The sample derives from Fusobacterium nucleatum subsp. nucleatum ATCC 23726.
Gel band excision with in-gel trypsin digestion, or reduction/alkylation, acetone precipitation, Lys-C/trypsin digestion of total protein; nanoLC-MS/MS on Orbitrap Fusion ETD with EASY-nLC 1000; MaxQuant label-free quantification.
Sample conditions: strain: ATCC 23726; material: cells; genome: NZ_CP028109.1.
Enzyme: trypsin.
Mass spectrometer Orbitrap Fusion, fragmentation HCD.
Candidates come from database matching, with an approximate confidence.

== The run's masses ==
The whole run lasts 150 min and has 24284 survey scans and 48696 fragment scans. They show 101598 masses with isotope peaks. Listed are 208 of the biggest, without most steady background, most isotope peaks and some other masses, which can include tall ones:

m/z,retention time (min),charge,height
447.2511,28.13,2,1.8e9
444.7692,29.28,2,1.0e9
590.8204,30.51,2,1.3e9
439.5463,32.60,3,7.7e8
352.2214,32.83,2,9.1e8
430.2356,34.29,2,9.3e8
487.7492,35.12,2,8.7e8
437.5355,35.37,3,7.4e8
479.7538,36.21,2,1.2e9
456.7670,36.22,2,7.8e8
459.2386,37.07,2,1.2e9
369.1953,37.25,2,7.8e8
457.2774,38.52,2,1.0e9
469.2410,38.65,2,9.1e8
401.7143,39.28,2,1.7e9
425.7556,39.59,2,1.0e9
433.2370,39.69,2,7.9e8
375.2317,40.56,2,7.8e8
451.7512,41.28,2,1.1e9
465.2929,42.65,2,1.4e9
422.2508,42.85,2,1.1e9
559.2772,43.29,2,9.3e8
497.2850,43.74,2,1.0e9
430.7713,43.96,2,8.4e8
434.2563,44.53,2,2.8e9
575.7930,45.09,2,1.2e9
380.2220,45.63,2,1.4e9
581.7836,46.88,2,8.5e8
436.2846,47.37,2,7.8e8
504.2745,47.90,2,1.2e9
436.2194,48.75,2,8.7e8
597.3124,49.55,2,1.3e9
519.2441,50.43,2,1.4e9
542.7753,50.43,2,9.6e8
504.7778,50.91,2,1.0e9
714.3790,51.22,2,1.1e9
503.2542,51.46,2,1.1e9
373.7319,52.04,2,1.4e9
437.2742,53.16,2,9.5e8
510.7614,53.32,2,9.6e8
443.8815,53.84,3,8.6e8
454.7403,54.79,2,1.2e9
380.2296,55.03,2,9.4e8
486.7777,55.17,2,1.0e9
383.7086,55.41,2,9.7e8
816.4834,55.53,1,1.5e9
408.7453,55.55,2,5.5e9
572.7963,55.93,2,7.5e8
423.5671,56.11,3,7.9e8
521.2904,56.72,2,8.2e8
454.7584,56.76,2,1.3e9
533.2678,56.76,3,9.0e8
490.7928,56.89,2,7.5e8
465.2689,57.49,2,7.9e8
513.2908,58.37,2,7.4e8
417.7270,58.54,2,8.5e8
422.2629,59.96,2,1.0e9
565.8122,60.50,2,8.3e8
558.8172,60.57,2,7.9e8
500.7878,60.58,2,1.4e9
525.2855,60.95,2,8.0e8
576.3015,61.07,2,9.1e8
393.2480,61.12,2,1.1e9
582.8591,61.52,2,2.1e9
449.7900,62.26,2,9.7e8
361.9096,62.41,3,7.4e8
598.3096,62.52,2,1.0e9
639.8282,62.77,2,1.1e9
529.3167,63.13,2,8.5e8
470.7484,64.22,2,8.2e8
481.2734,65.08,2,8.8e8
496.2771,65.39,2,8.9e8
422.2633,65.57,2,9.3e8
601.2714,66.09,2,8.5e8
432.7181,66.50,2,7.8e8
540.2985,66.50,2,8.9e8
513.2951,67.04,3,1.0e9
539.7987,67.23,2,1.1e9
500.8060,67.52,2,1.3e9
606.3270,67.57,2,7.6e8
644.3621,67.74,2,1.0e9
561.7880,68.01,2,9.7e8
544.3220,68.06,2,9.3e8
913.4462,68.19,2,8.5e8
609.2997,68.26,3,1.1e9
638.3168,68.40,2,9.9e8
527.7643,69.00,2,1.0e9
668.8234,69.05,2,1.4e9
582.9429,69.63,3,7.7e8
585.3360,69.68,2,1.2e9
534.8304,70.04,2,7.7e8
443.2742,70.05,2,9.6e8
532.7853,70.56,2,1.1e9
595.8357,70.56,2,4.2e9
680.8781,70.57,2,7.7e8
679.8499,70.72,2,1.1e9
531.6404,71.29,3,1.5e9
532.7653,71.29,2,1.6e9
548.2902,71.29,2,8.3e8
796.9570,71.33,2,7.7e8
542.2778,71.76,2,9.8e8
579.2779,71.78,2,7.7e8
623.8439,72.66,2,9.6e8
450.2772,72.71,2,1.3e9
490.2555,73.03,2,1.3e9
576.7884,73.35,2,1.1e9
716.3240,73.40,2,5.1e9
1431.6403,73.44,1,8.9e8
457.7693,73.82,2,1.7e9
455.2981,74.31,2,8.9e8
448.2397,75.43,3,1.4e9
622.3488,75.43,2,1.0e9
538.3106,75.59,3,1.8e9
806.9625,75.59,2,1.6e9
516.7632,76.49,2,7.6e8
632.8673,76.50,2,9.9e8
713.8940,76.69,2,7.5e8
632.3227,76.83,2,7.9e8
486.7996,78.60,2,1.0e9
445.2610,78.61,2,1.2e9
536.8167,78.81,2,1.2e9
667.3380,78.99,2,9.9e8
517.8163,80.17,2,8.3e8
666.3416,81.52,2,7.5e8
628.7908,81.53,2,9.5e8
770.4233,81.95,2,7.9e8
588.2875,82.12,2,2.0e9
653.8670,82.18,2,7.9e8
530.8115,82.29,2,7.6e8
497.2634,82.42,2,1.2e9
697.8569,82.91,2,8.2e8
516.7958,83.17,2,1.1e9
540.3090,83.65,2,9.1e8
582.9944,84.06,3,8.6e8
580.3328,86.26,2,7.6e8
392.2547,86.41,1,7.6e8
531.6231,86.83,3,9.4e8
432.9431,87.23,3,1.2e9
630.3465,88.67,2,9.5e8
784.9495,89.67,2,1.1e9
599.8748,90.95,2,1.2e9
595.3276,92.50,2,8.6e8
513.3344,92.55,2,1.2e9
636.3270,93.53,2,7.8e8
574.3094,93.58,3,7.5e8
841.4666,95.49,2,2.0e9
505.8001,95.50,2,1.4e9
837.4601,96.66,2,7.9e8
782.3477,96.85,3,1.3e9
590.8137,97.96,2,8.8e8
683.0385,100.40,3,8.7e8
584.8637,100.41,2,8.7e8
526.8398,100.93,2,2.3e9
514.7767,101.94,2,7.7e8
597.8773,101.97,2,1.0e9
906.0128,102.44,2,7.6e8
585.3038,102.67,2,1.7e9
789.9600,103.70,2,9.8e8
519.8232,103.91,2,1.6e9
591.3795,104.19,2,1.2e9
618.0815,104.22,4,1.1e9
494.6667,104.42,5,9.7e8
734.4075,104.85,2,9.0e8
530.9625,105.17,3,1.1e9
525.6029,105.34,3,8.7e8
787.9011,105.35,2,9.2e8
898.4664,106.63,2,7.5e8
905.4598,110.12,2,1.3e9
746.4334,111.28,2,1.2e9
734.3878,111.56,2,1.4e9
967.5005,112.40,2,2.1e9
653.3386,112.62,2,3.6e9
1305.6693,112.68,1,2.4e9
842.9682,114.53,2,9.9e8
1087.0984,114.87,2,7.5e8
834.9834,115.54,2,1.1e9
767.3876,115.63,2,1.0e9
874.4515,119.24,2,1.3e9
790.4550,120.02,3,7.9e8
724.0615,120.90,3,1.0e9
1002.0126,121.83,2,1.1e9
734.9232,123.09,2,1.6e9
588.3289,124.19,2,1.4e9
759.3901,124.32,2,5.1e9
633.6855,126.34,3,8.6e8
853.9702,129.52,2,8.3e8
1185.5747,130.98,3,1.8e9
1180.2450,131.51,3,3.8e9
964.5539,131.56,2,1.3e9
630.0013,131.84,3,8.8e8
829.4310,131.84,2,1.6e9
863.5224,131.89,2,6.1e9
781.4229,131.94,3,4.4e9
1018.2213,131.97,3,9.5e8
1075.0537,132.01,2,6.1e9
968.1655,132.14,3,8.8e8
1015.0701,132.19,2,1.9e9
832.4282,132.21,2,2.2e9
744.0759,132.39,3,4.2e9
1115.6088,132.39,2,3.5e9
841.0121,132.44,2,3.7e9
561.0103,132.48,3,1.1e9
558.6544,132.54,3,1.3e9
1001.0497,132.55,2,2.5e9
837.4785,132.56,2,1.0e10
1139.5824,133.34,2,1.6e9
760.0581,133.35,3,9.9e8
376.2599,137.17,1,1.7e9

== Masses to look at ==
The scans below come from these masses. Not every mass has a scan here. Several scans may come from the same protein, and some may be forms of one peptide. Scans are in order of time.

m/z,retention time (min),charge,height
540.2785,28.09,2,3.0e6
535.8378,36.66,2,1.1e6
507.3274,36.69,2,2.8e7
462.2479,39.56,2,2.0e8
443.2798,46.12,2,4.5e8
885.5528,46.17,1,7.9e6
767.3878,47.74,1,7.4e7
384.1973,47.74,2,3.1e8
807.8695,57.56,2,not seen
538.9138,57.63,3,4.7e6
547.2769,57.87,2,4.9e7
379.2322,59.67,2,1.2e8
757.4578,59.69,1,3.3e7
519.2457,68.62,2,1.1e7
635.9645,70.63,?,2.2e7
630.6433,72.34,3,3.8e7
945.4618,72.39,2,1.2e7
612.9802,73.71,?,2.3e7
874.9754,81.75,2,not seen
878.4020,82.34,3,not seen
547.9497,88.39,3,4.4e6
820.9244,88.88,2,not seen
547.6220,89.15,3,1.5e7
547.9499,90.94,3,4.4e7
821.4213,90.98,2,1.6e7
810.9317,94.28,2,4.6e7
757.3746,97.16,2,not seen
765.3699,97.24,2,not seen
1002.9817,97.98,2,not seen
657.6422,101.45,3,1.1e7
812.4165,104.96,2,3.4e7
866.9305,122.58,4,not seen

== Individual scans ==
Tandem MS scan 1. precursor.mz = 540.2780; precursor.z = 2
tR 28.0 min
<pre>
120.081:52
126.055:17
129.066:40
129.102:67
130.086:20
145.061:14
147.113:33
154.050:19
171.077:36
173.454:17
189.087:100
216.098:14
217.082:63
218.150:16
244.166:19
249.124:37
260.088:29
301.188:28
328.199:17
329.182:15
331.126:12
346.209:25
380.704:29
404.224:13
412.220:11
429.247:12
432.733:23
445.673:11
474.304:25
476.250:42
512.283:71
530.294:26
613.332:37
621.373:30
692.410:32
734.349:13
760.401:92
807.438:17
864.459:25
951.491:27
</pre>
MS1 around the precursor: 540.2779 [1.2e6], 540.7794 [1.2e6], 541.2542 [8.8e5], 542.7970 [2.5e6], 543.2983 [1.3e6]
Rank 1: GASGDAFKQAK, probability 99%
Matched peaks:
120.08 imm. F
129.07 b2
129.10 y1-18
130.09 y1-17
147.11 y1
216.10 b3
218.15 y2
260.09 int(SGD)
328.20 y3-18
329.18 y3-17
331.13 int(ASGD)
346.21 y3
404.22 y7^2
432.73 y8^2
474.30 y4
476.25 y9^2
621.37 y5
692.41 y6
734.35 b8
807.44 y7
864.46 y8
951.49 y9

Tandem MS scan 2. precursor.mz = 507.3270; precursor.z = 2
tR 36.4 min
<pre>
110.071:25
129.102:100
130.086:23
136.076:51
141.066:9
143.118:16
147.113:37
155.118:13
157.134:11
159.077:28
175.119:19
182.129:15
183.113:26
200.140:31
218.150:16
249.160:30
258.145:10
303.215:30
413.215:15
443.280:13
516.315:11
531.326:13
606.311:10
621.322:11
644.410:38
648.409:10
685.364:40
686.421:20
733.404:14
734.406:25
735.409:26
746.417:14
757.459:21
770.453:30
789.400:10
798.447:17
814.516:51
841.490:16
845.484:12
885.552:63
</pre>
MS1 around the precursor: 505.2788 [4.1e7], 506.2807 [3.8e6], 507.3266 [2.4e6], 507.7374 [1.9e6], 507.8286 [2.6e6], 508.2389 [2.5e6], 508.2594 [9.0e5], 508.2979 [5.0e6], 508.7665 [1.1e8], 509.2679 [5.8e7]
Rank 1: KAGILLDRK, probability 99%
Matched peaks:
129.10 y1-18
130.09 y1-17
147.11 y1
182.13 b2-18
183.11 b2-17
200.14 b2
303.22 y2
443.28 y8^2
531.33 y4
644.41 y5
814.52 y7
885.55 y8

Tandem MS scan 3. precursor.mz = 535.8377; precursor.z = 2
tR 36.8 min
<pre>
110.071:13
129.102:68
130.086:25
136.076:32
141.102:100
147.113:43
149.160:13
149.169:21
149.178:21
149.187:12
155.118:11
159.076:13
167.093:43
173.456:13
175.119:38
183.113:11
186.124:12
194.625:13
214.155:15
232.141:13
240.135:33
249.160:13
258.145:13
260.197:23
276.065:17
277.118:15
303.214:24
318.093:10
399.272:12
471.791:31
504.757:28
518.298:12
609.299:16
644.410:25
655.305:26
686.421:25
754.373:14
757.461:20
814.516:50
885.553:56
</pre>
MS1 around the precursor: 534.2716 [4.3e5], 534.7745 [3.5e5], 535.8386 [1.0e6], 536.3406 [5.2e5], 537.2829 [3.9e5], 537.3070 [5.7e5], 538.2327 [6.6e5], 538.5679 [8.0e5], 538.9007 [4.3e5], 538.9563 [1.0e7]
Rank 1: K[Carbamidomethyl]AGILLDRK, probability 50%; else [Carbamidomethyl]-KAGILLDRK, probability 40%
The fragments leave the site open.
Matched peaks, taking the likeliest candidate:
129.10 y1-18
130.09 y1-17
147.11 y1
240.14 b2-17
303.21 y2
644.41 y5
814.52 y7
885.55 y8

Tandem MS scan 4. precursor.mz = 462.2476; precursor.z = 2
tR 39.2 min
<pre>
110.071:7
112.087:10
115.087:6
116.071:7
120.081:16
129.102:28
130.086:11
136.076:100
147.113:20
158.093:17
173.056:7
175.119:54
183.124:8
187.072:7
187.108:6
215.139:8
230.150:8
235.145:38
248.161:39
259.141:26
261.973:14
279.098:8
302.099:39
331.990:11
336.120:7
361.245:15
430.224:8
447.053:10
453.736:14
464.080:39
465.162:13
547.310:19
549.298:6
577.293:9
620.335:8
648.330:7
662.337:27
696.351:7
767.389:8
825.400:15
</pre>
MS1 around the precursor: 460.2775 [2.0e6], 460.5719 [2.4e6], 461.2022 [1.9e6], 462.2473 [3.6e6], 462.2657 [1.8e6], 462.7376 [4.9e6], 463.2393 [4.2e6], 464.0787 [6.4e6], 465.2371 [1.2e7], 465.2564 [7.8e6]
Rank 1: RAMAFATR, probability 99%
Matched peaks:
112.09 imm. R-17
120.08 imm. F
158.09 y1-17
175.12 y1
259.14 y2-17
430.22 b4
453.74 precursor-17^2
549.30 a5
577.29 b5
620.34 a6
648.33 b6
696.35 y6
767.39 y7

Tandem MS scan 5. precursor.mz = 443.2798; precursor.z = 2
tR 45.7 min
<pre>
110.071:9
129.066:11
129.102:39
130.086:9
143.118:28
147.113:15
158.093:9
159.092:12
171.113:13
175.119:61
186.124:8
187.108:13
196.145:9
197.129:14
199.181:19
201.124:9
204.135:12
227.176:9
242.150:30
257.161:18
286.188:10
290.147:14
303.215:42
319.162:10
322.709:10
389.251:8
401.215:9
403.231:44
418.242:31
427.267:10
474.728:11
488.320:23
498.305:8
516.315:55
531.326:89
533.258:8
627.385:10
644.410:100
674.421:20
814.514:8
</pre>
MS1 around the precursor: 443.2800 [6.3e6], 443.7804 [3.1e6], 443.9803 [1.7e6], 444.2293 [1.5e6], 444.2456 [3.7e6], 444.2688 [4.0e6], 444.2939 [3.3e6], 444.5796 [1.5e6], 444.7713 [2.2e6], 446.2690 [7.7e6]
Against scan 2, the neutral mass is about 128.09 Da lighter. Recurring here: that scan's y1, y2, y4, y5 and y7.
Rank 1: AGILLDRK, probability 99%
Matched peaks:
129.07 b2
129.10 y1-18
130.09 y1-17
143.12 int(GI-28)
147.11 y1
171.11 int(GI)
199.18 int(IL-28)
227.18 int(IL)
242.15 b3
257.16 y4-18^2
286.19 y2-17
303.22 y2
322.71 y5^2
401.22 y3-17
418.24 y3
498.31 int(LLDR)
531.33 y4
627.39 y5-17
644.41 y5
814.51 y7

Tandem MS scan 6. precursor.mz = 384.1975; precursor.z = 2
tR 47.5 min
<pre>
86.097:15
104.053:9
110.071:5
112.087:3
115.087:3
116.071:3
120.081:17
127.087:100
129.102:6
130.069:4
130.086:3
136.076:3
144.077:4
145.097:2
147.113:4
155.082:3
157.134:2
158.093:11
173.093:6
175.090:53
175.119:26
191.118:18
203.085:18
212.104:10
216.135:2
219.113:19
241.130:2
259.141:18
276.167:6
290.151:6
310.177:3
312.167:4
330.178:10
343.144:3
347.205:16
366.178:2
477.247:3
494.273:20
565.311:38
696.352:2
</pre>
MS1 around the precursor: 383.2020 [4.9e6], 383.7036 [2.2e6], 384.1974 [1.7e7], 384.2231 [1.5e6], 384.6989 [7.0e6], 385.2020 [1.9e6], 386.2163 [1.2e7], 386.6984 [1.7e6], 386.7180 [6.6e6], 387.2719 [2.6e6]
Rank 1: AMAFATR, probability 99%
Matched peaks:
104.05 imm. M
112.09 imm. R-17
120.08 imm. F
145.10 int(AT-28)
155.08 int(AT-18)
158.09 y1-17
173.09 int(AT)
175.09 a2
175.12 y1
191.12 int(AF-28)
203.09 b2
219.11 int(AF)
259.14 y2-17
276.17 y2
290.15 int(AFA)
330.18 y3-17
347.21 y3
477.25 y4-17
494.27 y4
565.31 y5
696.35 y6

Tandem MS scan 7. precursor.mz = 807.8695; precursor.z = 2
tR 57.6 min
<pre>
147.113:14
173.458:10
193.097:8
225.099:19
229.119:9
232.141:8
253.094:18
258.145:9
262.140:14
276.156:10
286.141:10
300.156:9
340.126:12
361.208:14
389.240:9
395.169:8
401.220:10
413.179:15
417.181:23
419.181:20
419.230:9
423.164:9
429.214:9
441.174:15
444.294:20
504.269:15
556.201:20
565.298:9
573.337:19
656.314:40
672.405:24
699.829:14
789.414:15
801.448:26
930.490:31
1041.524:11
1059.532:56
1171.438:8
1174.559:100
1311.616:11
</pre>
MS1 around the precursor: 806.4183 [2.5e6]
Rank 1: DTSHDEEEVEIVRG, probability 99%
Matched peaks:
225.10 int(SH)
229.12 int(EV)
232.14 y2
253.09 int(HD)
340.13 int(SHD)
413.18 a4
423.16 b4-18
441.17 b4
444.29 y4
556.20 b5
573.34 y5
656.31 y11^2
672.41 y6
699.83 y12^2
801.45 y7
930.49 y8
1041.52 y9-18
1059.53 y9
1171.44 b10
1174.56 y10
1311.62 y11

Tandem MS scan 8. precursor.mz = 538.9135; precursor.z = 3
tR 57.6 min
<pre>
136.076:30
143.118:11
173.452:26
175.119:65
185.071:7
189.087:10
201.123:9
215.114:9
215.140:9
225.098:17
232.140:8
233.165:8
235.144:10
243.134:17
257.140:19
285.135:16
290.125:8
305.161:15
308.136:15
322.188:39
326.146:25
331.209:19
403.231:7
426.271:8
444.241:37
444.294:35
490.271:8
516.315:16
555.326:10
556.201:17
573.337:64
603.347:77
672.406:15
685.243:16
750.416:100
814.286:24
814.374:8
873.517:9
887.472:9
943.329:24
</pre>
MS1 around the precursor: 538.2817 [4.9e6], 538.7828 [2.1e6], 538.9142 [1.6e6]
The same neutral mass as scan 7, in a different charge state and at about the same time. Shared peaks include scan 7's b5, y2, y4, y5 and y6.
Rank 1: DTSHDEEEVEIVRG, probability 99%
Matched peaks:
189.09 a2
215.11 y2-17
232.14 y2
308.14 int(TSH-18)
326.15 int(TSH)
331.21 y3
444.29 y4
555.33 y5-18
556.20 b5
573.34 y5
672.41 y6
685.24 b6
814.29 b7
943.33 b8

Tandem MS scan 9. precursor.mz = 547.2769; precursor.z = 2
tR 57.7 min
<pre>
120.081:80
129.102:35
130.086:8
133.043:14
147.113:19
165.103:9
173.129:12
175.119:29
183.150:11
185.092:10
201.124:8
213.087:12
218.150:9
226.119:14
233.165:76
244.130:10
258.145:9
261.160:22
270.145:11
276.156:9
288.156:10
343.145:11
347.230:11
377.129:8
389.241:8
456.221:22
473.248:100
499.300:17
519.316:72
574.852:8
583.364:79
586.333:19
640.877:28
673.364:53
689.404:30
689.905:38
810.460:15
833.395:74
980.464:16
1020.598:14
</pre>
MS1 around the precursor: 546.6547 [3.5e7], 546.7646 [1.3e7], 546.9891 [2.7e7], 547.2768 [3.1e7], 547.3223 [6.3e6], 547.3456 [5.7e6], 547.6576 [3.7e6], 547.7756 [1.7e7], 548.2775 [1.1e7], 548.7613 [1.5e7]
Rank 1: IFC[Carbamidomethyl]SIPSNR, probability 99%
Matched peaks:
120.08 imm. F
133.04 imm. C(cam)
173.13 int(SI-28)
175.12 y1
185.09 int(PS)
201.12 int(SI)
233.17 a2
261.16 b2
456.22 y4-17
473.25 y4
586.33 y5
673.36 y6
833.40 y7
980.46 y8

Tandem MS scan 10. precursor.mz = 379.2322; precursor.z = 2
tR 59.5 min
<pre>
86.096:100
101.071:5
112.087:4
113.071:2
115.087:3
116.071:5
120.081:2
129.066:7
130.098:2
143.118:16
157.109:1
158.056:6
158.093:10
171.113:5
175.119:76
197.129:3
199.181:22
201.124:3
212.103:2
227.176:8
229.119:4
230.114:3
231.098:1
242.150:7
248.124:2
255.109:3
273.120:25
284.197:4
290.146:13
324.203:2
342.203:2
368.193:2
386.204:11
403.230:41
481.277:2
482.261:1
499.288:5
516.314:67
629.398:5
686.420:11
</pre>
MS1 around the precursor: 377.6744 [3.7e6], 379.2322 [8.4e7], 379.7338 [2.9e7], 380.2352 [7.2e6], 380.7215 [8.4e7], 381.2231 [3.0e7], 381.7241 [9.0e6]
Relative to scan 5, the neutral mass is about 128.10 Da lighter. Recurring here: that scan's b2 and b3. Shifted by that mass: that scan's y2 to 175.12 (y1 here), y3 to 290.15 (y2 here), y4 to 403.23 (y3 here), y5 to 516.31 (y4 here), y7 to 686.42 (y6 here).
Rank 1: AGILLDR, probability 99%
Matched peaks:
86.10 imm. L/I
101.07 a2
112.09 imm. R-17
129.07 b2
143.12 int(GI-28)
157.11 y1-18
158.09 y1-17
171.11 int(GI)
175.12 y1
199.18 int(IL-28)
201.12 int(LD-28)
227.18 int(IL)
229.12 int(LD)
242.15 b3
273.12 y2-17
284.20 int(GIL)
290.15 y2
342.20 int(LLD)
386.20 y3-17
403.23 y3
499.29 y4-17
516.31 y4
629.40 y5
686.42 y6

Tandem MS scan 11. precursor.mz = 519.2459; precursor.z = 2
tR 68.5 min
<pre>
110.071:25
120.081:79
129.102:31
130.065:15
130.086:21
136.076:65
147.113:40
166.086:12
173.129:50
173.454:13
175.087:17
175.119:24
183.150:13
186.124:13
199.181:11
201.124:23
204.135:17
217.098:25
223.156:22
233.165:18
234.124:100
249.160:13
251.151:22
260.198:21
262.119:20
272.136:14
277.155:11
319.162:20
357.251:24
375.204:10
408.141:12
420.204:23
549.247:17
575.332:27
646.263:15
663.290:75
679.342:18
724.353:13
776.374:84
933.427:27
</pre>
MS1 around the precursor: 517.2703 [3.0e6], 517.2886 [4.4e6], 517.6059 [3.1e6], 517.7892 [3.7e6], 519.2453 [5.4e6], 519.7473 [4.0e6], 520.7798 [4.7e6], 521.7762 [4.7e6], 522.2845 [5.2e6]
Rank 1: NFLNEMNR, probability 99%
Matched peaks:
120.08 imm. F
175.12 y1
234.12 a2
262.12 b2
272.14 y2-17
375.20 b3
420.20 y3
549.25 y4
646.26 y5-17
663.29 y5
776.37 y6

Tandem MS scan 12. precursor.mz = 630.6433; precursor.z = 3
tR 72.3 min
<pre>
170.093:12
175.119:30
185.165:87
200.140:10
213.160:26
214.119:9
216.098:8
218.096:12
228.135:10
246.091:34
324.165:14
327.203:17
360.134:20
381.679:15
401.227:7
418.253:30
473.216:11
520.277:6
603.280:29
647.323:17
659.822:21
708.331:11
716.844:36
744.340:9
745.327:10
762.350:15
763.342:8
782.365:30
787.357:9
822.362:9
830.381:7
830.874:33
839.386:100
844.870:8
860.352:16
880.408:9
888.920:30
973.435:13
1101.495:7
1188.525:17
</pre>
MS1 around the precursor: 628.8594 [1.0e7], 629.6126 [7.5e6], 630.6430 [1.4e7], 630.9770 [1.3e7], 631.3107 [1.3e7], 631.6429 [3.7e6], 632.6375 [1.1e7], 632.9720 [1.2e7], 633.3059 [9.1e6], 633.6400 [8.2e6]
Rank 1: IVNMNLSQLDDNDSRR, probability 99%
Matched peaks:
175.12 y1
185.17 a2
200.14 int(NL-28)
213.16 b2
214.12 int(VN)
216.10 int(SQ)
218.10 int(NM-28)
228.14 int(NL)
246.09 int(NM)
324.17 y5^2
327.20 b3
360.13 int(NMN)
381.68 y6^2
401.23 y3-17
418.25 y3
473.22 int(NMNL)
603.28 y10^2
647.32 y5
659.82 y11^2
708.33 y12-17^2
716.84 y12^2
744.34 y6-18
745.33 y6-17
762.35 y6
782.37 y13^2
830.38 y14-18^2
830.87 y14-17^2
839.39 y14^2
860.35 y7-17
880.41 y15-17^2
888.92 y15^2
973.44 y8-17
1101.50 y9-17
1188.53 y10-17

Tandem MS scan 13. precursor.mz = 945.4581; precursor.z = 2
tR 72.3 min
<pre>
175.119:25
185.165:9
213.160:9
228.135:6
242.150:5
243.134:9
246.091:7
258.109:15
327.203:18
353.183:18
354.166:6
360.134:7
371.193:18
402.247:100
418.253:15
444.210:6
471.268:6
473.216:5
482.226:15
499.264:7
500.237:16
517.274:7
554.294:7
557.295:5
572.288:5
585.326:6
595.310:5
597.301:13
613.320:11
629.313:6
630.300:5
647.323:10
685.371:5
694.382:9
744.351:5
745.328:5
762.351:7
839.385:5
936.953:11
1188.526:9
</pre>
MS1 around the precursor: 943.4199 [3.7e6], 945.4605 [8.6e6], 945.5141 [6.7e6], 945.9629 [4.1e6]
The same neutral mass as scan 12, at another charge and at about the same time. Recurring here: scan 12's b2, b3, y1, y3, y5, y6 and y14^2.
Rank 1: IVNMNLSQLDDNDSRR, probability 99%
Matched peaks:
175.12 y1
185.17 a2
213.16 b2
327.20 b3
360.13 int(NMN)
418.25 y3
444.21 int(SQLD)
473.22 int(NMNL)
572.29 b5
629.31 y5-18
630.30 y5-17
647.32 y5
685.37 b6
745.33 y6-17
762.35 y6
839.39 y14^2
936.95 precursor-17^2
1188.53 y10-17

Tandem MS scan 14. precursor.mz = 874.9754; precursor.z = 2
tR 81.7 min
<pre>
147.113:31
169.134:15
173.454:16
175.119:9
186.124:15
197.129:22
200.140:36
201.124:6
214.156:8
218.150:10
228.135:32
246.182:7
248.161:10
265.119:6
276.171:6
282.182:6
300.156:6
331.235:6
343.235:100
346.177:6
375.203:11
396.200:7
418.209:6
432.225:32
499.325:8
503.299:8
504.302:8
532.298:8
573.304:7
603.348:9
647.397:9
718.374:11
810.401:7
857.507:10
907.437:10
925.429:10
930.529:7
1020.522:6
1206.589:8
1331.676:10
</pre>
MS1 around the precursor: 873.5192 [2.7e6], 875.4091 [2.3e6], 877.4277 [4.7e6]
Rank 1: KVLADIALN[Deamidated]NATEFTK, probability 70%; else another sequence or form, probability 30%
Matched peaks:
147.11 y1
248.16 y2
810.40 y7
925.43 y8

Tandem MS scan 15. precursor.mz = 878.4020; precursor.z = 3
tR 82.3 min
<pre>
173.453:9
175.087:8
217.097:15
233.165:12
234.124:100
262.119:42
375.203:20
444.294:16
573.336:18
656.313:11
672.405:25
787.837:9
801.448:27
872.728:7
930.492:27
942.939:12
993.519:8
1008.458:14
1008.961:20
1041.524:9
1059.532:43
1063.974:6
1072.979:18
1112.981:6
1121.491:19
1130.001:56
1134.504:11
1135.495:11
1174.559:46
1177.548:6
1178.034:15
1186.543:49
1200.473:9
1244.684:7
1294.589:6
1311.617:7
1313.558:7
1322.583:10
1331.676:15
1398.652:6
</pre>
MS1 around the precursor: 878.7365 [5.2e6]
Against scan 7, the neutral mass is about 1018.46 Da heavier. The peaks in common include scan 7's y5, y6, y7, y8, y9, y10, y11 and y11^2.
Rank 1: NFLNEMNRDTSHDEEEVEIVRG, probability 99%
Matched peaks:
234.12 a2
262.12 b2
375.20 b3
444.29 y4
573.34 y5
656.31 y11^2
672.41 y6
787.84 b13^2
801.45 y7
872.73 precursor-17^3
930.49 y8
942.94 y16^2
1008.46 y17^2
1008.96 y17^2 13C
1041.52 y9-18
1059.53 y9
1063.97 y18-18^2
1072.98 y18^2
1121.49 y19-17^2
1130.00 y19^2
1134.50 b9
1174.56 y10
1177.55 y20-18^2
1178.03 y20-17^2
1186.54 y20^2
1294.59 y11-17
1311.62 y11
1322.58 b11
1398.65 y12

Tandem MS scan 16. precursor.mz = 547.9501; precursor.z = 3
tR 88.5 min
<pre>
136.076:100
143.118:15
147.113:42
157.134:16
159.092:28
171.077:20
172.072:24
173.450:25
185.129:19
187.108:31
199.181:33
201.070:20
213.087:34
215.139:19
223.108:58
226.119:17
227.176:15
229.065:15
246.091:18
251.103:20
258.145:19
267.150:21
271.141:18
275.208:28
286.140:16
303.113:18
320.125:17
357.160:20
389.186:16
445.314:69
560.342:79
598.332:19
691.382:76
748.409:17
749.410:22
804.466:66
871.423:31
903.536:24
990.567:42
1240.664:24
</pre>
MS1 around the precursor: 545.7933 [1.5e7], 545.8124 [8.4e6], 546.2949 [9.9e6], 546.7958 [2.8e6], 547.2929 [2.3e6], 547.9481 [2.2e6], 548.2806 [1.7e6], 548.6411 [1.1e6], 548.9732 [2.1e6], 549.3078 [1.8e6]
Rank 1: MNGVSYSVLMN[Deamidated]GLKK, probability 99%
Matched peaks:
136.08 imm. Y
147.11 y1
172.07 int(NG)
187.11 int(VS)
223.11 int(SY-28)
229.07 b2-17
246.09 b2
251.10 int(SY)
271.14 int(NGV)
275.21 y2
286.14 int(N[Deamidated]GL)
303.11 b3
445.31 y4
560.34 y5
691.38 y6
804.47 y7
903.54 y8
990.57 y9
1240.66 y11

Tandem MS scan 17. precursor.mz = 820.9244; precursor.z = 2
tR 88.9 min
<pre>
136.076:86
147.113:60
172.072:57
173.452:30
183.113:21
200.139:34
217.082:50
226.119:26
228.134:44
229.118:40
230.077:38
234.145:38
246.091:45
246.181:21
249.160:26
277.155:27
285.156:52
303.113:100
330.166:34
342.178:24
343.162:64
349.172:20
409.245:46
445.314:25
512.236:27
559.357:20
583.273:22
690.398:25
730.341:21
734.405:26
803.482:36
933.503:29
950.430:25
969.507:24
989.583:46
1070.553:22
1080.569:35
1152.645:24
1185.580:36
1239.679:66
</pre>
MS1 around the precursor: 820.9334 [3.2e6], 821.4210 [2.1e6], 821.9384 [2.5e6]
Relative to scan 16, the neutral mass is about 0.99 Da lighter. The peaks in common include that scan's b2, b3, y1 and y4. Shifted by that mass: scan 16's y5 to 559.36, y6 to 690.40, y7 to 803.48, y9 to 989.58, y11 to 1239.68.
Rank 1: MNGVSYSVLMNGLKK, probability 90%
Matched peaks:
136.08 imm. Y
147.11 y1
246.09 b2
285.16 int(NGL)
303.11 b3
445.31 y4
559.36 y5
690.40 y6
803.48 y7
989.58 y9
1152.65 y10
1239.68 y11

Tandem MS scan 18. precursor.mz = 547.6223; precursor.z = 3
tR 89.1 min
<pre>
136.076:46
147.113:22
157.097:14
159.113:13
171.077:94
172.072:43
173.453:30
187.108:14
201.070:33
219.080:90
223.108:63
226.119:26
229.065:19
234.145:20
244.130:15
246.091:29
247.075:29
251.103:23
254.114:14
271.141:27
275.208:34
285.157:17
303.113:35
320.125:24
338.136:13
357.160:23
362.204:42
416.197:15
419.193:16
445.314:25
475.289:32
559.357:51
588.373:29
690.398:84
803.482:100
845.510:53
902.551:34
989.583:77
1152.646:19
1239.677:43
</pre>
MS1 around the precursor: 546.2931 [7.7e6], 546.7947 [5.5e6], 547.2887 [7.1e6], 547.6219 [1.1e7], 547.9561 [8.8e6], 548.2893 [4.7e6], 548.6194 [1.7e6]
The same neutral mass as scan 17, in a different charge state and at about the same time. Recurring here: that scan's y1, y4, y5, y6, y7, y9, y10 and y11.
Rank 1: MNGVSYSVLMNGLKK, probability 99%
Matched peaks:
136.08 imm. Y
147.11 y1
157.10 int(GV)
159.11 int(VS-28)
172.07 int(NG)
187.11 int(VS)
223.11 int(SY-28)
226.12 int(GVS-18)
229.07 b2-17
244.13 int(GVS)
246.09 b2
251.10 int(SY)
271.14 int(NGV)
275.21 y2
285.16 int(NGL)
303.11 b3
320.13 int(SYS-18)
338.14 int(SYS)
416.20 int(LMNG)
445.31 y4
559.36 y5
690.40 y6
803.48 y7
902.55 y8
989.58 y9
1152.65 y10
1239.68 y11
Probable co-eluting peptide: DMGSILLGASK (2+), giving y2 234.15, b2 247.08, y4 362.20, y5 475.29, y6 588.37, y9 845.51

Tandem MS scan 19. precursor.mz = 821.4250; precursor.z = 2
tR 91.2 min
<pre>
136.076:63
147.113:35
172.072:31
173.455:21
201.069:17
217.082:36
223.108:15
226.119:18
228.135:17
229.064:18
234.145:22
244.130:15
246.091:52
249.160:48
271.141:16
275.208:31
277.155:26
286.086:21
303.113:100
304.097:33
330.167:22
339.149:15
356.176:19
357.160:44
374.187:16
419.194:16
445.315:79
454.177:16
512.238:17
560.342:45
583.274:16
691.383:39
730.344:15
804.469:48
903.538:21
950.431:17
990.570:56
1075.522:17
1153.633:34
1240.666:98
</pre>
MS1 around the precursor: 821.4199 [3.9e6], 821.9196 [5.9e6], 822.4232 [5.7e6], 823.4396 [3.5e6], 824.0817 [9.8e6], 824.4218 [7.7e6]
The same neutral mass as scan 16, at another charge, but 3 min later. The peaks in common include scan 16's y2, y4, y5, y6, y7, y8, y9 and y11.
Rank 1: MNGVSYSVLMN[Deamidated]GLKK, probability 99%
Matched peaks:
136.08 imm. Y
147.11 y1
172.07 int(NG)
226.12 int(GVS-18)
229.06 b2-17
244.13 int(GVS)
246.09 b2
271.14 int(NGV)
275.21 y2
286.09 b3-17
303.11 b3
304.10 int(MN[Deamidated]G)
445.32 y4
560.34 y5
691.38 y6
804.47 y7
903.54 y8
990.57 y9
1153.63 y10
1240.67 y11

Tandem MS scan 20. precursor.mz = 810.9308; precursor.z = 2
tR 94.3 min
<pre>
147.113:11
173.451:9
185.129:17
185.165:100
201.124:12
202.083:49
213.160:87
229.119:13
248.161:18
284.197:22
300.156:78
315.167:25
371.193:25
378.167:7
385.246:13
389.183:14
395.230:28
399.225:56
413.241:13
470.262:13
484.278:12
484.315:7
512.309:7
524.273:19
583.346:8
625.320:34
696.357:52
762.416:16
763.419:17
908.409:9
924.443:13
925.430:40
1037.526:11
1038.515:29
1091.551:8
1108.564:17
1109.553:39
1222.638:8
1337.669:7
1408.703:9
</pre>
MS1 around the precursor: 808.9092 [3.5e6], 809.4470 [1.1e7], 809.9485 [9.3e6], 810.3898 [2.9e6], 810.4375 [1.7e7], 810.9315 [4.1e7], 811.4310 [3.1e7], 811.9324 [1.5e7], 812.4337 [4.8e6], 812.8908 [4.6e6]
Rank 1: VLADIALNN[Deamidated]ATEFTK, probability 85%; else VLADIALN[Deamidated]NATEFTK, probability 15%
The fragments leave the site open.
Matched peaks, taking the likeliest candidate:
147.11 y1
185.13 int(LA)
185.17 a2
201.12 int(DI-28)
213.16 b2
229.12 int(DI)
248.16 y2
284.20 b3
300.16 int(LAD)
371.19 int(ADIA)
378.17 int(TEF)
395.23 y3
399.23 b4
413.24 int(LADI)
484.32 a5
512.31 b5
524.27 y4
583.35 b6
625.32 y5
696.36 y6
908.41 y8-17
925.43 y8
1038.52 y9
1109.55 y10
1222.64 y11
1337.67 y12
1408.70 y13

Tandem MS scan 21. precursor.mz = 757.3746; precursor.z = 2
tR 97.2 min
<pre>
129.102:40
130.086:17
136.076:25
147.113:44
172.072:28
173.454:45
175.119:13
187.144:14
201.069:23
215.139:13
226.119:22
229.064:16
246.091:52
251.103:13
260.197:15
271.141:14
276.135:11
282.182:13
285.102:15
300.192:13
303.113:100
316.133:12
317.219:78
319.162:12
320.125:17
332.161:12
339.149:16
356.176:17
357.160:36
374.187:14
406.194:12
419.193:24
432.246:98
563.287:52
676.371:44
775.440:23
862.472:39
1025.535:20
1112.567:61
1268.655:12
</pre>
Compared with scan 16, this peptide measures about 128.09 Da lighter. Recurring here: scan 16's b2, b3 and y1. Shifted by that mass: that scan's y4 to 317.22 (y3 here), y5 to 432.25 (y4 here), y6 to 563.29 (y5 here), y7 to 676.37 (y6 here), y8 to 775.44 (y7 here).
Rank 1: MNGVSYSVLMN[Deamidated]GLK, probability 99%
Matched peaks:
129.10 y1-18
130.09 y1-17
136.08 imm. Y
147.11 y1
172.07 int(NG)
229.06 b2-17
246.09 b2
251.10 int(SY)
260.20 y2
271.14 int(NGV)
285.10 b3-18
300.19 y3-17
303.11 b3
317.22 y3
432.25 y4
563.29 y5
676.37 y6
775.44 y7
862.47 y8
1025.54 y9
1112.57 y10
1268.66 y12

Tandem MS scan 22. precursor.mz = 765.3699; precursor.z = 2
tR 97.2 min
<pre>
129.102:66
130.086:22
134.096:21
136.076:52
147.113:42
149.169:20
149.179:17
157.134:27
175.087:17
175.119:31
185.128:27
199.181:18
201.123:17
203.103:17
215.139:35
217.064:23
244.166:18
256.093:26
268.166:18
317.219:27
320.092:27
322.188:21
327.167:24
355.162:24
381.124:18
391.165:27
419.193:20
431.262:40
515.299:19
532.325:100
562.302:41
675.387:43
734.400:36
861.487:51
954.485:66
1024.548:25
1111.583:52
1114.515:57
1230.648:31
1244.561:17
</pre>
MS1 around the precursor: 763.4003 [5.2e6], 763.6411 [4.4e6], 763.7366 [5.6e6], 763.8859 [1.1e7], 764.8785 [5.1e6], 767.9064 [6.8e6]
Rank 1: M[Oxidation]N[Deamidated]GVSYSVLMNGLK, probability 99%
Matched peaks:
129.10 y1-18
130.09 y1-17
136.08 imm. Y
147.11 y1
256.09 b3-64
317.22 y3
320.09 b3
355.16 b4-64
431.26 y4
562.30 y5
675.39 y6
861.49 y8
1024.55 y9
1111.58 y10

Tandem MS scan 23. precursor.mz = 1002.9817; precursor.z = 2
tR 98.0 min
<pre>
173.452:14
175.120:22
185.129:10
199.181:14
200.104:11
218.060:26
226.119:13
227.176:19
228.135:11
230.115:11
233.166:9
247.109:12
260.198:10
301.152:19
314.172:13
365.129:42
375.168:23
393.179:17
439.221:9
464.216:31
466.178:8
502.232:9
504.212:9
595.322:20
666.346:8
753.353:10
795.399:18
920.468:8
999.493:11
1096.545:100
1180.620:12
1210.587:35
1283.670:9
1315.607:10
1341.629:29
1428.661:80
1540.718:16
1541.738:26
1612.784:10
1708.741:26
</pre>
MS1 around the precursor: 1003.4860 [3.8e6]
Rank 1: YTQAISMNPGFAESYLGR, probability 99%
Matched peaks:
175.12 y1
185.13 int(AI)
200.10 int(QA)
230.12 int(TQ)
247.11 b2-18
301.15 int(TQA)
375.17 b3-18
393.18 b3
464.22 b4
502.23 int(PGFAE)
595.32 y5
795.40 y7
999.49 y9
1096.55 y10
1210.59 y11
1341.63 y12
1428.66 y13
1541.74 y14
1612.78 y15
Probable co-eluting peptide: C[Carbamidomethyl]GFTPQYDELENLYEK (2+), giving b2 218.06, b3 365.13, y3 439.22, b4 466.18, y5 666.35, y10 1315.61, y12 1540.72

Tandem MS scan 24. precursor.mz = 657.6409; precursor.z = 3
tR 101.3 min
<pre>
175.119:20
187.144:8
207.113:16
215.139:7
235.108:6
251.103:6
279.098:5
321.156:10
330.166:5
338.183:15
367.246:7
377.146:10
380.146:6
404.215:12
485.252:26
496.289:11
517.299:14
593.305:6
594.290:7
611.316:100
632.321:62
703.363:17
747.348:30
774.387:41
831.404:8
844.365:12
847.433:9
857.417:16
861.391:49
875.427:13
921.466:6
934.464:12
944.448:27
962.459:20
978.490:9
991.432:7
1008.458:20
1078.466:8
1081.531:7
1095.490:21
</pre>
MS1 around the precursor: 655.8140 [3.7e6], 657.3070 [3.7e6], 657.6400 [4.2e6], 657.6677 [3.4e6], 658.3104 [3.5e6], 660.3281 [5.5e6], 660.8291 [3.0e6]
Rank 1: no confident match
Part of the spectrum fits: RPIEDYTSFNDFFYR (3+), giving y1 175.12, y2 338.18, b3 367.25, y3 485.25, b4 496.29, b5 611.32, y4 632.32, y5 747.35, y6 861.39, b7 875.43, b8 962.46, y7 1008.46, y8 1095.49

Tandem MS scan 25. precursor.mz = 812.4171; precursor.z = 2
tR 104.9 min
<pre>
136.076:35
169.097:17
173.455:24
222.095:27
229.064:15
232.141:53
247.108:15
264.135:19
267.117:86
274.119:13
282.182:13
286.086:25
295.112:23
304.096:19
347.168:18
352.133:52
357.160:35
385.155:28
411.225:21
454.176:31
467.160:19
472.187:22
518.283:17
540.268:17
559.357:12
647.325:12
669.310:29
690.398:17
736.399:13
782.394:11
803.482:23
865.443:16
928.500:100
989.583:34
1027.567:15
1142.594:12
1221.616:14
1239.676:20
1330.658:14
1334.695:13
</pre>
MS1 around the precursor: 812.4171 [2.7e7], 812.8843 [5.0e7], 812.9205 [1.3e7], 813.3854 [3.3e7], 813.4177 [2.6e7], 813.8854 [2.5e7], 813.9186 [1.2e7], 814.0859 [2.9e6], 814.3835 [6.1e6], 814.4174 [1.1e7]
Compared with scan 17, this peptide measures about 17.01 Da lighter. Shared peaks include that scan's y5, y6, y7, y9 and y11.
Rank 1: MN[Ammonia-loss]GVSYSVLMNGLKK, probability 70%; else another sequence or form, probability 30%
Matched peaks:
136.08 imm. Y
229.06 b2
286.09 b3
357.16 a4
385.16 b4
454.18 b5-18
472.19 b5
559.36 y5
690.40 y6
803.48 y7
989.58 y9
1239.68 y11

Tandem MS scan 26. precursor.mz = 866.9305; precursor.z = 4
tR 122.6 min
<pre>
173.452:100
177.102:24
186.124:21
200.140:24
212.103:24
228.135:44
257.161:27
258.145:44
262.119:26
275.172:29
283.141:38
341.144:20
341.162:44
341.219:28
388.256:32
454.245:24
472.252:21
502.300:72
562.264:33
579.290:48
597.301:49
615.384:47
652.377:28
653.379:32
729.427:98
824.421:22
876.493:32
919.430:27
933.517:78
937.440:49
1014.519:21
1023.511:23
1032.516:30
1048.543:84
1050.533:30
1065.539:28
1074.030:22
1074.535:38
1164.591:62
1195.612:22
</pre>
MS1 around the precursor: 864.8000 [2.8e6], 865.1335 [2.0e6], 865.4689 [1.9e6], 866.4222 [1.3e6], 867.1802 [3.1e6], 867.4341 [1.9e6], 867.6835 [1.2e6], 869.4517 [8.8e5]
Rank 1: no peptide assigned

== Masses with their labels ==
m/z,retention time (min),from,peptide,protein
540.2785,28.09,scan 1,GASGDAFKQAK,rplT
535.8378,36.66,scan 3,K[Carbamidomethyl]AGILLDRK (site uncertain),rplT
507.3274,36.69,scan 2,KAGILLDRK,rplT
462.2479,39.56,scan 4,RAMAFATR,rplT
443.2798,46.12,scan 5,AGILLDRK,rplT
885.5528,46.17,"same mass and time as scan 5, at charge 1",AGILLDRK,rplT
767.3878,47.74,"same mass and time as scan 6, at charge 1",AMAFATR,rplT
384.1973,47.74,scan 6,AMAFATR,rplT
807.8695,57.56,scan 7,DTSHDEEEVEIVRG,Cell division protein SepF (D5RA54)
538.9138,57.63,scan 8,DTSHDEEEVEIVRG,Cell division protein SepF (D5RA54)
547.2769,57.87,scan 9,IFC[Carbamidomethyl]SIPSNR,Cell division protein SepF (D5RA54)
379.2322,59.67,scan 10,AGILLDR,rplT
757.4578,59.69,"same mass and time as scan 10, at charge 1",AGILLDR,rplT
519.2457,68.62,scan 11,NFLNEMNR,Cell division protein SepF (D5RA54)
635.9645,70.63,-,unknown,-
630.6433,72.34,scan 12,IVNMNLSQLDDNDSRR,Cell division protein SepF (D5RA54)
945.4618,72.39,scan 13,IVNMNLSQLDDNDSRR,Cell division protein SepF (D5RA54)
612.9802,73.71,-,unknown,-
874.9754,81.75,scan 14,KVLADIALN[Deamidated]NATEFTK (uncertain),"rplT, if the peptide is right"
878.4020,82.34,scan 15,NFLNEMNRDTSHDEEEVEIVRG,Cell division protein SepF (D5RA54)
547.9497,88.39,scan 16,MNGVSYSVLMN[Deamidated]GLKK,rplT
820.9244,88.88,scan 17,MNGVSYSVLMNGLKK,rplT
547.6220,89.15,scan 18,MNGVSYSVLMNGLKK,rplT
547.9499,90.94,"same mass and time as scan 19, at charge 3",MNGVSYSVLMN[Deamidated]GLKK,rplT
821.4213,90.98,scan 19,MNGVSYSVLMN[Deamidated]GLKK,rplT
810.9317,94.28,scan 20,VLADIALNN[Deamidated]ATEFTK (site uncertain),rplT
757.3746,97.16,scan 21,MNGVSYSVLMN[Deamidated]GLK,rplT
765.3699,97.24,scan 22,M[Oxidation]N[Deamidated]GVSYSVLMNGLK,rplT
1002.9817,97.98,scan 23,YTQAISMNPGFAESYLGR,Tetratricopeptide repeat protein (D5RCN3)
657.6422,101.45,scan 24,unknown,-
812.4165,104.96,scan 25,MN[Ammonia-loss]GVSYSVLMNGLKK (uncertain),"rplT, if the peptide is right"
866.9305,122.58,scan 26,unknown,-

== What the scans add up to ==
- Scans 1, 2, 3, 4, 5, 6, 10, 16, 17, 18, 19, 20, 21 and 22: 9 peptides of Large ribosomal subunit protein bL20 (rplT, Q8RGH2). These scans cover residues 25-35, 40-47 and 70-107 of its 116 residues. Scans 14 and 25 may belong here too.
- Scans 7, 8, 9, 11, 12, 13 and 15: 5 peptides of Cell division protein SepF (HMPREF0397_0089, D5RA54). These scans cover residues 30-45 and 68-98 of its 98 residues.